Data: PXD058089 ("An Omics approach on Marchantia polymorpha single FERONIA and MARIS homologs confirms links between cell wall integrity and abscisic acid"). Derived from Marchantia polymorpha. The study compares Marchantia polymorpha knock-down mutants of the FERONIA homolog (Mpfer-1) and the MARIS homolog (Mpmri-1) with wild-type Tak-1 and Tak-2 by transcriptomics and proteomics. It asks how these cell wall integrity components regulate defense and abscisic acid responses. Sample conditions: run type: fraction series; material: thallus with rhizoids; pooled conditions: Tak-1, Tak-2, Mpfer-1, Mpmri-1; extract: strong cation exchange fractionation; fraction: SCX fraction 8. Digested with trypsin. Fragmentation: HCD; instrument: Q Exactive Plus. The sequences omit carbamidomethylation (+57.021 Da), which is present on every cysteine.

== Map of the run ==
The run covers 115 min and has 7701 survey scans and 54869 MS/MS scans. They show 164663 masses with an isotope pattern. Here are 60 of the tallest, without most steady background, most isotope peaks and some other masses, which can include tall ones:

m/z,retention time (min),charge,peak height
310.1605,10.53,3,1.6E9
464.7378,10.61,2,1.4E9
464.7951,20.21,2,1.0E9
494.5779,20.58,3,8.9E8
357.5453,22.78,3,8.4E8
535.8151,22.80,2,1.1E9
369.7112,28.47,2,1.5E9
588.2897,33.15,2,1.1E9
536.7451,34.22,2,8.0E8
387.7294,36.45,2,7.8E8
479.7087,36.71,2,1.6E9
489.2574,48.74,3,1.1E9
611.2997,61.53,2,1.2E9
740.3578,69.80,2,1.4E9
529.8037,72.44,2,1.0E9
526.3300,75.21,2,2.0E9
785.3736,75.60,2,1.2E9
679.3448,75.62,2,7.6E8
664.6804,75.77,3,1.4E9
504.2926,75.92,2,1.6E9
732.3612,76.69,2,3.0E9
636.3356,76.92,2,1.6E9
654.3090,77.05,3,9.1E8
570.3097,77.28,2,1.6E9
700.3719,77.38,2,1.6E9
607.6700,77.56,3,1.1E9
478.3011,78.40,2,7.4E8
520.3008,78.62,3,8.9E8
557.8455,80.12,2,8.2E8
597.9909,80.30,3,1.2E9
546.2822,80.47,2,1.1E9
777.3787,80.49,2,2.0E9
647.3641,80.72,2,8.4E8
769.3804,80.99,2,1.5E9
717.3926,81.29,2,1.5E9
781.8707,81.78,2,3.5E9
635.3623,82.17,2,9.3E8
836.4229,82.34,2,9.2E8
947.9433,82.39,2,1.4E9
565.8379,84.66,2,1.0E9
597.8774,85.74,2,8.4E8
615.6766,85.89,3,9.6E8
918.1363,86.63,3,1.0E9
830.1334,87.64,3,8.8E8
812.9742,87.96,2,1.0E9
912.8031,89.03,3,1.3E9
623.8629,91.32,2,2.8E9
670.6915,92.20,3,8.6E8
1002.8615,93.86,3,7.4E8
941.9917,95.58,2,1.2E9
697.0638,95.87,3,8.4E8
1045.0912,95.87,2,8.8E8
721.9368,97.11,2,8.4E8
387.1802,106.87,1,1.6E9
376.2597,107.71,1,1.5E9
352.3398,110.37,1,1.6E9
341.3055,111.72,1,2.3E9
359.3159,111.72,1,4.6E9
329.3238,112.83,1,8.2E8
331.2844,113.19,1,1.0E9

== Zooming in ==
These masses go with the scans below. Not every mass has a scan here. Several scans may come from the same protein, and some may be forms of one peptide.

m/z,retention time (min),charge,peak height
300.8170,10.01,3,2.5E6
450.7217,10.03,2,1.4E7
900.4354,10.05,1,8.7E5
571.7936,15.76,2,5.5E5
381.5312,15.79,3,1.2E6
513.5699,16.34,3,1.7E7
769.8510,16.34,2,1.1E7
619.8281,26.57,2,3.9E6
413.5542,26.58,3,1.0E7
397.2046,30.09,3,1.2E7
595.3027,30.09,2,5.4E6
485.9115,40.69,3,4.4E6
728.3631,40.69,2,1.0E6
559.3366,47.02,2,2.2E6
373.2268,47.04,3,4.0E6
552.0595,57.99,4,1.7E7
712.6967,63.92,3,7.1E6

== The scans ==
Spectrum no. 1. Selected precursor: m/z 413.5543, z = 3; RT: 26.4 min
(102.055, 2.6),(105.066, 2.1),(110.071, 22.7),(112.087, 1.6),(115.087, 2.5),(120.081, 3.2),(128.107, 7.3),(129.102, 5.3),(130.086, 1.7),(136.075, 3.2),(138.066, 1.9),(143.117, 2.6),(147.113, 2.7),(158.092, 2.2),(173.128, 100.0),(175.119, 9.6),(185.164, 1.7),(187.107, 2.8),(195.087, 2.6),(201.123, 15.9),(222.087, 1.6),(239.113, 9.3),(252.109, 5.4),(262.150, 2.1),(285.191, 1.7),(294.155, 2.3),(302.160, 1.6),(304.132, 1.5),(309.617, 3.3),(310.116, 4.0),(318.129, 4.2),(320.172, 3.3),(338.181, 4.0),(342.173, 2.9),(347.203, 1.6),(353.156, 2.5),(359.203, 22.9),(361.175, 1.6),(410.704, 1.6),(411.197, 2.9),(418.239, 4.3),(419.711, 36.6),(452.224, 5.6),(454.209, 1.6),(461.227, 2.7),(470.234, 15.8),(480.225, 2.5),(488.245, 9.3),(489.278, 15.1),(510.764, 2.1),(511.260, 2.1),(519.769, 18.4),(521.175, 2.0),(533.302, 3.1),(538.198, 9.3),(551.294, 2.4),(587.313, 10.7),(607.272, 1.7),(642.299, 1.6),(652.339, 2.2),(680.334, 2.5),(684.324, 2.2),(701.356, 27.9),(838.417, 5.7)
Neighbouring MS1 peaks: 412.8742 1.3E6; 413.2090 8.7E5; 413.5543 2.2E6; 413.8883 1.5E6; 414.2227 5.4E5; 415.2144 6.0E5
Interpretation: SIVTHNVEPSR
P(correct): 99%
Protein: Eukaryotic translation initiation factor 3 subunit C (AXG93_1247s1120, A0A176WN22)
Annotation:
102.055  E immonium
110.071  H immonium
112.087  R-NH3 immonium
158.092  y1-NH3
173.128  a2
175.119  y1
201.123  b2
239.113  int(TH)
262.150  y2
320.172  int(VTH-H2O)
338.181  int(VTH)
342.173  y3-NH3
353.156  int(THN)
359.203  y3
410.704  y7-H2O²⁺
411.197  y7-NH3²⁺
419.711  y7²⁺
452.224  int(VTHN)
461.227  y8-H2O²⁺
470.234  y8²⁺
488.245  y4
510.764  y9-H2O²⁺
511.260  y9-NH3²⁺
519.769  y9²⁺
587.313  y5
652.339  b6
684.324  y6-NH3
701.356  y6
838.417  y7
Likely interfering peptide: GGHDGNPLAATAR, charge 3, m/z 412.87; its peaks: b3 252.109, y3 347.203, y4 418.239, y5 489.278, b6 538.198

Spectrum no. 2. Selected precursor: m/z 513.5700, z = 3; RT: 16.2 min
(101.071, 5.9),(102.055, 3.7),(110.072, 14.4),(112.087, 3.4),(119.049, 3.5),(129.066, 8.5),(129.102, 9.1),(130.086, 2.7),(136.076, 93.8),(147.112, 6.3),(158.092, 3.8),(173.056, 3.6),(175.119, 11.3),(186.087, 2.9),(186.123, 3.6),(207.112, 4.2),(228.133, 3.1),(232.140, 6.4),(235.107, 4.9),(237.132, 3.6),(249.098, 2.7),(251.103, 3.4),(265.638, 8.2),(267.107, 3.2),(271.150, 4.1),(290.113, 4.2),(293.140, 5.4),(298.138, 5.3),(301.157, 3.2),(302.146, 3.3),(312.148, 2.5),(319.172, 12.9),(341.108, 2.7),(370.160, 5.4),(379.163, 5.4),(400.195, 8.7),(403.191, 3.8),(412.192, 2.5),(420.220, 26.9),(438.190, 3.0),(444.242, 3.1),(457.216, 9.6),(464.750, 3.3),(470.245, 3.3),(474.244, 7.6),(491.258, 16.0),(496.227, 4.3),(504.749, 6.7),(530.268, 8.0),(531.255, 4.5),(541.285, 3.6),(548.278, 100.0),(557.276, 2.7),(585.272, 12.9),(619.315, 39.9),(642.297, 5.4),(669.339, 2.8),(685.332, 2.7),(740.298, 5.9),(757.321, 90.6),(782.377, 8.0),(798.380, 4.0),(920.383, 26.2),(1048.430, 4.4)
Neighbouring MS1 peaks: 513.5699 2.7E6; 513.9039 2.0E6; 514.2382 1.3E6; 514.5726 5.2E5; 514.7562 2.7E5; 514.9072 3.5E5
Interpretation: RNEGQGDYAGATSGR
P(correct): 99%
Protein: Eukaryotic translation initiation factor 3 subunit C (AXG93_1247s1120, A0A176WN22)
Annotation:
101.071  Q immonium
102.055  E immonium
112.087  R-NH3 immonium
129.066  int(AG)
136.076  Y immonium
158.092  y1-NH3
173.056  int(GD)
175.119  y1
186.087  int(GQ)
207.112  int(YA-CO)
232.140  y2
235.107  int(YA)
265.638  y6-H2O²⁺
271.150  b2
293.140  b5²⁺
302.146  y3-NH3
319.172  y3
370.160  b7-H2O²⁺
379.163  b7²⁺
400.195  b3
403.191  y4-NH3
420.220  y4
457.216  b4
491.258  y5
530.268  y6-H2O
531.255  y6-NH3
548.278  y6
557.276  a5
585.272  b5
619.315  y7
642.297  b6
740.298  b7-NH3
757.321  b7
782.377  y8
920.383  b8

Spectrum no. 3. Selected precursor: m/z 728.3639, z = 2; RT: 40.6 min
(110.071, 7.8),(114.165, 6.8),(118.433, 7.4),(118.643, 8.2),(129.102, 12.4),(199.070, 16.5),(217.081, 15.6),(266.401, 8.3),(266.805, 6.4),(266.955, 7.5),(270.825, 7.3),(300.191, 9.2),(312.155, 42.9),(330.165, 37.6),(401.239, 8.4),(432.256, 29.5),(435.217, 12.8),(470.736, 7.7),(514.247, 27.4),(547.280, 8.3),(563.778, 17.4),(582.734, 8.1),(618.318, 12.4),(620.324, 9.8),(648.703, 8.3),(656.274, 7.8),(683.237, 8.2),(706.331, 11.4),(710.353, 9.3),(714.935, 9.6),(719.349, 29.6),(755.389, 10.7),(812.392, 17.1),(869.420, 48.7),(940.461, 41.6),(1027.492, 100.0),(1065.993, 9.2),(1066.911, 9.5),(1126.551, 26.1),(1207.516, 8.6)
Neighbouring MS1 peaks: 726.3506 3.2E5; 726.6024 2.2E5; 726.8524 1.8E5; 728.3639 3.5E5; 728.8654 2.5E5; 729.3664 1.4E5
Interpretation: ESLVSAGGHADSGLR
P(correct): 99%
Protein: Uncharacterized protein (AXG93_1162s1140, A0A176WQ40)
Annotation:
110.071  H immonium
199.070  b2-H2O
217.081  b2
300.191  int(SLV)
312.155  b3-H2O
330.165  b3
432.256  y4
435.217  y9²⁺
470.736  y10²⁺
514.247  y11²⁺
547.280  y5
563.778  y12²⁺
618.318  y6
620.324  y13²⁺
719.349  parent-H2O²⁺
755.389  y7
812.392  y8
869.420  y9
940.461  y10
1027.492  y11
1126.551  y12

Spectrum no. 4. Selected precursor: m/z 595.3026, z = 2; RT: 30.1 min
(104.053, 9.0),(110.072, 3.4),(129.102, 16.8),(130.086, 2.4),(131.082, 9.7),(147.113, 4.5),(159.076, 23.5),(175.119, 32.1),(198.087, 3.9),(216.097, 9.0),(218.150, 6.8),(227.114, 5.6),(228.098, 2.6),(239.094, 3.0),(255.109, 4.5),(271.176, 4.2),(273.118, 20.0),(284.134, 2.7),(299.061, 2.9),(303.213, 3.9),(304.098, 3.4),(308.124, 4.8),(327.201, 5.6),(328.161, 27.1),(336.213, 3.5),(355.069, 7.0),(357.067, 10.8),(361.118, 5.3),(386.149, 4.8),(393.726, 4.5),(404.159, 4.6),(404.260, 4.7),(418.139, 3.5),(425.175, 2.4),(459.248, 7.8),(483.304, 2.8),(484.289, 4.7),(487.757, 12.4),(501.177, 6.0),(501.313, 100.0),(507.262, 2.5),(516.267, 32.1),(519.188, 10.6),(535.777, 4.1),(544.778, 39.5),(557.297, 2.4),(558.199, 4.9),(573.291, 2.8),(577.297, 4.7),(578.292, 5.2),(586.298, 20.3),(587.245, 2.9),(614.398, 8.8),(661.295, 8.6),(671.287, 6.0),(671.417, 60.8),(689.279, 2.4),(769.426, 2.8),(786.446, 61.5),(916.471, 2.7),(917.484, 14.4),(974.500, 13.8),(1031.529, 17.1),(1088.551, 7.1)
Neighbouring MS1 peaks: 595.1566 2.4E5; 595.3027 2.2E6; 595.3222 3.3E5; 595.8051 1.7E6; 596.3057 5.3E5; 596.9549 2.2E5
Interpretation: TGGGMDGLPTKR
P(correct): 99%
Protein: Eukaryotic translation initiation factor 3 subunit C (AXG93_1247s1120, A0A176WN22)
Annotation:
104.053  M immonium
131.082  a2
159.076  b2
175.119  y1
198.087  b3-H2O
216.097  b3
255.109  b4-H2O
273.118  b4
303.213  y2
304.098  int(GMD)
327.201  int(PTK)
336.213  y6²⁺
361.118  int(GGMD)
386.149  b5-H2O
393.726  y7²⁺
404.159  b5
404.260  y3
459.248  y8²⁺
483.304  y4-H2O
484.289  y4-NH3
487.757  y9²⁺
501.177  b6-H2O
501.313  y4
507.262  y10-H2O²⁺
516.267  y10²⁺
519.188  b6
535.777  y11-H2O²⁺
544.778  y11²⁺
558.199  b7-H2O
586.298  parent-H2O²⁺
614.398  y5
671.417  y6
786.446  y7
917.484  y8
974.500  y9
1031.529  y10
1088.551  y11

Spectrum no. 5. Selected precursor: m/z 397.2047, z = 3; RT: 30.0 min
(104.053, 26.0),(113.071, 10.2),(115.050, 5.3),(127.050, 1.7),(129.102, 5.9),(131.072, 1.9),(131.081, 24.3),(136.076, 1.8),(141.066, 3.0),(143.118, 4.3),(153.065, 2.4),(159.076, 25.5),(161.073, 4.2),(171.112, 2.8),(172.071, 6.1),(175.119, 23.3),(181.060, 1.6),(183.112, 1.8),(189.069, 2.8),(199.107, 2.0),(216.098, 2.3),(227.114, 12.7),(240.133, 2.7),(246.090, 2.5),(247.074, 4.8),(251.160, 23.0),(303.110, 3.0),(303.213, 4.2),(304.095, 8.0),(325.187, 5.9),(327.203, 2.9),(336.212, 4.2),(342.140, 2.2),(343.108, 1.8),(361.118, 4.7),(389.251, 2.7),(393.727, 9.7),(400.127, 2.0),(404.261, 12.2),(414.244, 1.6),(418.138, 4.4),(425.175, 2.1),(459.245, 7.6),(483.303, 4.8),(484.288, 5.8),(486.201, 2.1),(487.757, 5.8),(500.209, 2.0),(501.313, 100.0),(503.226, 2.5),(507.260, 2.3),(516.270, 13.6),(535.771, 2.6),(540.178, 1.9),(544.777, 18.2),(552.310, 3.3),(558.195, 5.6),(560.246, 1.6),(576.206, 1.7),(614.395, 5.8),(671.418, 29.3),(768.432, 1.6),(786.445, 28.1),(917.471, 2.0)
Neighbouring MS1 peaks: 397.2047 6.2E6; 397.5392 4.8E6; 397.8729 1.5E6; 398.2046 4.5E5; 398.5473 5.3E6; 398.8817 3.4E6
The same neutral mass as scan 4, at another charge and at about the same time. Recurring here: that scan's y6, y6²⁺, y7, y7²⁺, y8²⁺, y9²⁺, y10²⁺ and y11²⁺.
Interpretation: TGGGMDGLPTKR
P(correct): 99%
Protein: Eukaryotic translation initiation factor 3 subunit C (AXG93_1247s1120, A0A176WN22)
Annotation:
104.053  M immonium
115.050  int(GG)
131.081  a2
141.066  b2-H2O
143.118  int(GL-CO)
159.076  b2
161.073  int(GM-CO)
171.112  int(GL)
172.071  int(GGG)
175.119  y1
189.069  int(GM)
199.107  int(PT)
216.098  b3
246.090  int(GGM)
247.074  int(MD)
251.160  y4²⁺
303.110  int(GGGM)
303.213  y2
304.095  int(GMD)
327.203  y6-H2O²⁺
336.212  y6²⁺
361.118  int(GGMD)
393.727  y7²⁺
404.261  y3
459.245  y8²⁺
483.303  y4-H2O
484.288  y4-NH3
487.757  y9²⁺
501.313  y4
507.260  y10-H2O²⁺
516.270  y10²⁺
535.771  y11-H2O²⁺
544.777  y11²⁺
558.195  b7-H2O
576.206  b7
614.395  y5
671.418  y6
768.432  y7-H2O
786.445  y7

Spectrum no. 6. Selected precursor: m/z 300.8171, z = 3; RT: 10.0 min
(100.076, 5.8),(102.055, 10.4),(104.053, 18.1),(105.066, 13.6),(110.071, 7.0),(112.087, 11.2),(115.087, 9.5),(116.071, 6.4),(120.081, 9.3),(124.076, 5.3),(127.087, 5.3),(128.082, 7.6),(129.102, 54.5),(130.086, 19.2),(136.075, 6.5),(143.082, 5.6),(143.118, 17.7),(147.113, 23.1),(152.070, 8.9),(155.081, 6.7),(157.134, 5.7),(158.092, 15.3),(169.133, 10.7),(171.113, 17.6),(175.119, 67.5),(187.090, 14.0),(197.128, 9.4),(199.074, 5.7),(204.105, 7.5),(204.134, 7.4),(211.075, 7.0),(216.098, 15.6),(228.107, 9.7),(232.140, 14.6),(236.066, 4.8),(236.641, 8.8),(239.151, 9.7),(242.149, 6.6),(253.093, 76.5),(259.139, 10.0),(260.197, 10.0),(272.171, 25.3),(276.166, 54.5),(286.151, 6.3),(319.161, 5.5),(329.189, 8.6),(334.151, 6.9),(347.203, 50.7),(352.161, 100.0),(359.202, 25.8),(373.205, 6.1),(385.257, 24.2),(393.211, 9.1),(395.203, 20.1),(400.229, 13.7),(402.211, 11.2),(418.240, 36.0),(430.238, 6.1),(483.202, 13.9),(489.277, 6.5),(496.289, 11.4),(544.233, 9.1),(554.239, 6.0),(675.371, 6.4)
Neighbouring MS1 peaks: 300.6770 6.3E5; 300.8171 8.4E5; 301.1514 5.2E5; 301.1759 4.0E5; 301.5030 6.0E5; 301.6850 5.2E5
Interpretation: DHVMAATR
P(correct): 99%
Protein: Eukaryotic translation initiation factor 3 subunit C (AXG93_1247s1120, A0A176WN22)
Annotation:
104.053  M immonium
110.071  H immonium
112.087  R-NH3 immonium
115.087  int(AA-CO)
143.082  int(AA)
158.092  y1-NH3
175.119  y1
253.093  b2
259.139  y2-NH3
276.166  y2
329.189  y3-H2O
334.151  b3-H2O
347.203  y3
352.161  b3
393.211  y7²⁺
400.229  y4-H2O
418.240  y4
483.202  b4
554.239  b5

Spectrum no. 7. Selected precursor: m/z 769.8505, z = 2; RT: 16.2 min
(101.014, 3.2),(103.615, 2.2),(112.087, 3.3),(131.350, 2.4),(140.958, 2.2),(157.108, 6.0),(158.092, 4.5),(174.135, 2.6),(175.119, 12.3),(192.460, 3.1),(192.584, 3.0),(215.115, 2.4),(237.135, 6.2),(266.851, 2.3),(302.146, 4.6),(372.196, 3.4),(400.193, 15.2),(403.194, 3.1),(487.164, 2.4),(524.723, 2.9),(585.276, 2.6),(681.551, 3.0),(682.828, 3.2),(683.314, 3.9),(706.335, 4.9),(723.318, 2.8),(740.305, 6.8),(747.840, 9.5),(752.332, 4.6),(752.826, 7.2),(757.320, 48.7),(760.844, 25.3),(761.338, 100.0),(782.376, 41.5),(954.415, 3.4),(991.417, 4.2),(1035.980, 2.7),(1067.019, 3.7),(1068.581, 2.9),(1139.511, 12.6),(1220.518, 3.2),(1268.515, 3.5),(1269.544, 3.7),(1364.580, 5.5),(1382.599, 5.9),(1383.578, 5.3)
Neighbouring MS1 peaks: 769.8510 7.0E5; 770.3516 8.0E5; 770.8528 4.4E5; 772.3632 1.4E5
The same neutral mass as scan 2, at another charge and at about the same time. Recurring here: scan 2's b3, b5, b7, y1 and y8.
Interpretation: RNEGQGDYAGATSGR
P(correct): 99%
Protein: Eukaryotic translation initiation factor 3 subunit C (AXG93_1247s1120, A0A176WN22)
Annotation:
112.087  R-NH3 immonium
157.108  y1-H2O
158.092  y1-NH3
175.119  y1
215.115  y2-NH3
302.146  y3-NH3
372.196  a3
400.193  b3
403.194  y4-NH3
524.723  b10²⁺
585.276  b5
740.305  b7-NH3
757.320  b7
760.844  parent-H2O²⁺
761.338  parent-NH3²⁺
782.376  y8
954.415  y10
991.417  b9
1139.511  y12
1220.518  b12
1364.580  b14
1382.599  y14

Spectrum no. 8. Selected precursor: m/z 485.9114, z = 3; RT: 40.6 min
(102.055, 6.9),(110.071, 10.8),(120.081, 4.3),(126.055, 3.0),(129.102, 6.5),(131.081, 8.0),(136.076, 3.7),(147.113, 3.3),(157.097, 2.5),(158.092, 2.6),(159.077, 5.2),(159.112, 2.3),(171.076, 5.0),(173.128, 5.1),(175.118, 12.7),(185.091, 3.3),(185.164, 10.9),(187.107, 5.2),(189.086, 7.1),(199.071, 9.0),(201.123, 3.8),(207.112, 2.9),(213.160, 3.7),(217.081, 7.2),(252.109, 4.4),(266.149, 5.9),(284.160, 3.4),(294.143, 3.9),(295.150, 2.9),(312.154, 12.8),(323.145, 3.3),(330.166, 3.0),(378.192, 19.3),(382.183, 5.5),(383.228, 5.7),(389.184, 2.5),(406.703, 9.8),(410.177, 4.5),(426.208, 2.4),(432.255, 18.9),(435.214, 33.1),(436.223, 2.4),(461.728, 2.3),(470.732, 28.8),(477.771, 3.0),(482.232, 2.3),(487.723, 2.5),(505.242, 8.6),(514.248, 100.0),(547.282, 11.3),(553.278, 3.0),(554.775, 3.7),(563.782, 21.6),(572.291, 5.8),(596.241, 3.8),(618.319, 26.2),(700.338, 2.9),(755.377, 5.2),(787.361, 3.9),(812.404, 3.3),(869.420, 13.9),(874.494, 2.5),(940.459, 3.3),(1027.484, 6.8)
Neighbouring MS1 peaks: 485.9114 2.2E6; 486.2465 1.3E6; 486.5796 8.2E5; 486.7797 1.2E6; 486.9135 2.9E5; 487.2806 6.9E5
The same neutral mass as scan 3, at another charge and at about the same time. Recurring here: that scan's y8, y9, y9²⁺, y10, y10²⁺, y11, y11²⁺ and y12²⁺.
Interpretation: ESLVSAGGHADSGLR
P(correct): 99%
Protein: Uncharacterized protein (AXG93_1162s1140, A0A176WQ40)
Annotation:
102.055  a1
110.071  H immonium
131.081  int(SA-CO)
158.092  y1-NH3
159.077  int(SA)
159.112  int(VS-CO)
173.128  int(SL-CO)
175.118  y1
185.164  int(LV-CO)
187.107  int(VS)
189.086  a2
199.071  b2-H2O
201.123  int(SL)
213.160  int(LV)
217.081  b2
252.109  int(GGH)
312.154  b3-H2O
323.145  int(AGGH)
330.166  b3
378.192  y7²⁺
406.703  y8²⁺
426.208  y9-H2O²⁺
432.255  y4
435.214  y9²⁺
461.728  y10-H2O²⁺
470.732  y10²⁺
505.242  y11-H2O²⁺
514.248  y11²⁺
547.282  y5
554.775  y12-H2O²⁺
563.782  y12²⁺
618.319  y6
755.377  y7
812.404  y8
869.420  y9
940.459  y10
1027.484  y11

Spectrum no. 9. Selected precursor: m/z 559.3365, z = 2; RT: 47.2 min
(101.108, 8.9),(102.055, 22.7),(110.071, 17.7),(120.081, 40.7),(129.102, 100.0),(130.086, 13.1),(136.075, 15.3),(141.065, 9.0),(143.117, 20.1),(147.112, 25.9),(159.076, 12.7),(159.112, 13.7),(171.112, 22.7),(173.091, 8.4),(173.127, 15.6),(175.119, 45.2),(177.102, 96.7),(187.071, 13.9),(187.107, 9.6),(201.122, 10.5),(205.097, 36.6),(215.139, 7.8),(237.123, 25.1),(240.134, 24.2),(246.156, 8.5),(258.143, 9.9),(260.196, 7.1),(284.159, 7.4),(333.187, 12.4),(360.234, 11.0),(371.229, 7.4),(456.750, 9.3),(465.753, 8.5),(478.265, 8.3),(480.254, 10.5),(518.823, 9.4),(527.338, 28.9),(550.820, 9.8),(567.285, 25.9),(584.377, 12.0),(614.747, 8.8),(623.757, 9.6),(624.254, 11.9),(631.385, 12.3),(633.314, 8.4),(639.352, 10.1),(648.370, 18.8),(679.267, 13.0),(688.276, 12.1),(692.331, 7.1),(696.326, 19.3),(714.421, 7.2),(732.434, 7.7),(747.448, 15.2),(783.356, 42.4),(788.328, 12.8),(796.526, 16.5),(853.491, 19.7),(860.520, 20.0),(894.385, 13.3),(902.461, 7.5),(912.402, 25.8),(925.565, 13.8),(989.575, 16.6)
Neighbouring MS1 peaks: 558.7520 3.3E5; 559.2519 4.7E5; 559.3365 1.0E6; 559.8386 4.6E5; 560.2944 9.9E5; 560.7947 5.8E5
Interpretation: KELVLQM(ox)LK
P(correct): 99%
Protein: Eukaryotic translation initiation factor 3 subunit C (AXG93_1247s1120, A0A176WN22)
Annotation:
101.108  a1
102.055  E immonium
129.102  y1-H2O
130.086  y1-NH3
147.112  y1
240.134  b2-H2O
258.143  b2
260.196  y2
371.229  b3
527.338  parent-CH4SO²⁺
550.820  parent-NH3²⁺
584.377  y5-CH4SO
648.370  y5
747.448  y6
796.526  y7-CH4SO
860.520  y7
925.565  y8-CH4SO
989.575  y8

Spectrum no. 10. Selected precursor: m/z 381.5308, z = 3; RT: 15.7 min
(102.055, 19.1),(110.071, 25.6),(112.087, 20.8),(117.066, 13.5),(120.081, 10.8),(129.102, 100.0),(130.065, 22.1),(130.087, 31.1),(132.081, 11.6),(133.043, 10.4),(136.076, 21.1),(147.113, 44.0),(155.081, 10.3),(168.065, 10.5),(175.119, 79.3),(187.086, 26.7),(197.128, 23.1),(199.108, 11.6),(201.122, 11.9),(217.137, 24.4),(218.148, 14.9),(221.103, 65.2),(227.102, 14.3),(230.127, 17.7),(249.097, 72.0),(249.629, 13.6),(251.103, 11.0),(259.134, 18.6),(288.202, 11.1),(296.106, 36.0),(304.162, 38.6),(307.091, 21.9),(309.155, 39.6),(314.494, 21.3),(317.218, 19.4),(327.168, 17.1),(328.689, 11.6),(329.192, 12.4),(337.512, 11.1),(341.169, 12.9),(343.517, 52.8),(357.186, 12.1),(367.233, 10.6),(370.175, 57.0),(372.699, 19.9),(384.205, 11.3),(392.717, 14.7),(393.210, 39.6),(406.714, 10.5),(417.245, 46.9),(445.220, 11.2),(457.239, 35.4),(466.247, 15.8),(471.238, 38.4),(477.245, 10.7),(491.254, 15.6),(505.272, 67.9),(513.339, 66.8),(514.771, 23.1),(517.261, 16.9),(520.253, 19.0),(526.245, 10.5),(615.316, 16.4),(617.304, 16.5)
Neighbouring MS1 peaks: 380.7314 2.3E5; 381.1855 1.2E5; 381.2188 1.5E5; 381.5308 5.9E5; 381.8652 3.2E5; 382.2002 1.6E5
Interpretation: NPEQEKLER
P(correct): 99%
Protein: Eukaryotic translation initiation factor 3 subunit C (AXG93_1247s1120, A0A176WN22)
Annotation:
102.055  E immonium
112.087  R-NH3 immonium
175.119  y1
304.162  y2
328.689  y5-H2O²⁺
343.517  y8³⁺
392.717  y6-H2O²⁺
393.210  y6-NH3²⁺
417.245  y3
457.239  y7-H2O²⁺
466.247  y7²⁺
514.771  y8²⁺

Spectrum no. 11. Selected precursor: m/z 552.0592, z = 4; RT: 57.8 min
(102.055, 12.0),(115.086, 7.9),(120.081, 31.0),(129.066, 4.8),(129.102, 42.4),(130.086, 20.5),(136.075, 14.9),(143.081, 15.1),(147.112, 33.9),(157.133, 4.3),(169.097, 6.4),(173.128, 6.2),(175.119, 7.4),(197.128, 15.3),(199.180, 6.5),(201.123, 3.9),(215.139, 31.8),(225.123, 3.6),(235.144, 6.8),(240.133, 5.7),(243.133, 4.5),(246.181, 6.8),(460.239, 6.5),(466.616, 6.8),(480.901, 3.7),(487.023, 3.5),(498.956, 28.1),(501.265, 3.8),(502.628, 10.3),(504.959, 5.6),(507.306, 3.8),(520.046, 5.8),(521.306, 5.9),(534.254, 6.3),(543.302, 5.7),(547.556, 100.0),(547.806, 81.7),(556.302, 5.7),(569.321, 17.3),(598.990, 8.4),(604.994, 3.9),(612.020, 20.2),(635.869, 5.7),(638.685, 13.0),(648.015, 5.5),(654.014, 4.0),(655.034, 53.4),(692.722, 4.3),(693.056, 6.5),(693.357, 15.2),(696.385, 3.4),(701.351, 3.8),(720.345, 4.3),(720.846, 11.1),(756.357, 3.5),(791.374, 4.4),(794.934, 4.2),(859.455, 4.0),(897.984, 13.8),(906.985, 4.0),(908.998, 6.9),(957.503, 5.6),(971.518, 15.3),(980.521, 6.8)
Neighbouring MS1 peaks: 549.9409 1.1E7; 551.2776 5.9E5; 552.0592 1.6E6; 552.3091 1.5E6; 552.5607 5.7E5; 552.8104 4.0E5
Interpretation: not identified

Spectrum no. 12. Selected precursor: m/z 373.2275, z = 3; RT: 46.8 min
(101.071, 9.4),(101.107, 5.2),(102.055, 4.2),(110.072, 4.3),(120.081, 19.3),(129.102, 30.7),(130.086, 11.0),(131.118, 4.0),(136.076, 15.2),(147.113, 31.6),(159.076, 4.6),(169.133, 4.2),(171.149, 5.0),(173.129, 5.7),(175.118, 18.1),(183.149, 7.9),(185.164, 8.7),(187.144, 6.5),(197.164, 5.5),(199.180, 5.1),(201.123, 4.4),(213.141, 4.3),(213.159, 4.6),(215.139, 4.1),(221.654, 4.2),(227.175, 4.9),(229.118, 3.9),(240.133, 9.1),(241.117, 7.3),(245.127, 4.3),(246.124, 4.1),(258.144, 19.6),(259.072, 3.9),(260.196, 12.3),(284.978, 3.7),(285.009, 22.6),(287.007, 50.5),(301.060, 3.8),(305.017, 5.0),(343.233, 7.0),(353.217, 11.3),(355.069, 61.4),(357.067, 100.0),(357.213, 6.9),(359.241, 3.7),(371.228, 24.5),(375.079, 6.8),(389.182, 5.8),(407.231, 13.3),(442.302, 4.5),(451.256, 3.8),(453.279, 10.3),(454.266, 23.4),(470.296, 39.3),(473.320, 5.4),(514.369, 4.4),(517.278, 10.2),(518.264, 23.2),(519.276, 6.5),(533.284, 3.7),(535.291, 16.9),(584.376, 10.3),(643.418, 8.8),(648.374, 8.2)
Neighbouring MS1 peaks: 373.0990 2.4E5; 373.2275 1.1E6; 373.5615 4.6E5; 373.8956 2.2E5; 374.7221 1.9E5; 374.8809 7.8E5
Same neutral mass as scan 9, at another charge and at about the same time. Recurring here: that scan's b2, b3, y1, y2 and y5.
Interpretation: KELVLQM(ox)LK
P(correct): 99%
Protein: Eukaryotic translation initiation factor 3 subunit C (AXG93_1247s1120, A0A176WN22)
Annotation:
101.071  Q immonium
101.107  a1
102.055  E immonium
129.102  y1-H2O
130.086  y1-NH3
147.113  y1
240.133  b2-H2O
241.117  b2-NH3
258.144  b2
260.196  y2
343.233  a3
353.217  b3-H2O
371.228  b3
389.182  int(LQM(ox))
407.231  y3
442.302  a4
470.296  b4
517.278  y4-H2O
518.264  y4-NH3
535.291  y4
584.376  y5-CH4SO
648.374  y5

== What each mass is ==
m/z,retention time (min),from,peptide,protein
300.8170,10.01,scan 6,DHVMAATR,Eukaryotic translation initiation factor 3 subunit C (A0A176WN22)
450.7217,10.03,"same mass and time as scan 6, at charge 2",DHVMAATR,Eukaryotic translation initiation factor 3 subunit C (A0A176WN22)
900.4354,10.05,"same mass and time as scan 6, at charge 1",DHVMAATR,Eukaryotic translation initiation factor 3 subunit C (A0A176WN22)
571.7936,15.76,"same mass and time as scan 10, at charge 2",NPEQEKLER,Eukaryotic translation initiation factor 3 subunit C (A0A176WN22)
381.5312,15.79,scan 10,NPEQEKLER,Eukaryotic translation initiation factor 3 subunit C (A0A176WN22)
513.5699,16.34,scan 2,RNEGQGDYAGATSGR,Eukaryotic translation initiation factor 3 subunit C (A0A176WN22)
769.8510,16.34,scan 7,RNEGQGDYAGATSGR,Eukaryotic translation initiation factor 3 subunit C (A0A176WN22)
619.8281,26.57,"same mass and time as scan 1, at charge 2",SIVTHNVEPSR,Eukaryotic translation initiation factor 3 subunit C (A0A176WN22)
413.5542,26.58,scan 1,SIVTHNVEPSR,Eukaryotic translation initiation factor 3 subunit C (A0A176WN22)
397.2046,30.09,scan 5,TGGGMDGLPTKR,Eukaryotic translation initiation factor 3 subunit C (A0A176WN22)
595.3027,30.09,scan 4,TGGGMDGLPTKR,Eukaryotic translation initiation factor 3 subunit C (A0A176WN22)
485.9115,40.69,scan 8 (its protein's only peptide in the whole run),ESLVSAGGHADSGLR,Uncharacterized protein (A0A176WQ40) (rests on one peptide)
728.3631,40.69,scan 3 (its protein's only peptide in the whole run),ESLVSAGGHADSGLR,Uncharacterized protein (A0A176WQ40) (rests on one peptide)
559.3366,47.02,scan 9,KELVLQM(ox)LK,Eukaryotic translation initiation factor 3 subunit C (A0A176WN22)
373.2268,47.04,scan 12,KELVLQM(ox)LK,Eukaryotic translation initiation factor 3 subunit C (A0A176WN22)
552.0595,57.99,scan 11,unlabelled,-
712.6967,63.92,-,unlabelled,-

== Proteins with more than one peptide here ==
- Scans 1, 2, 4, 5, 6, 7, 9, 10 and 12: 6 peptides of Eukaryotic translation initiation factor 3 subunit C (AXG93_1247s1120, A0A176WN22). These scans cover residues 621-629, 697-704, 730-738, 799-809 and 836-862 of its 981 residues.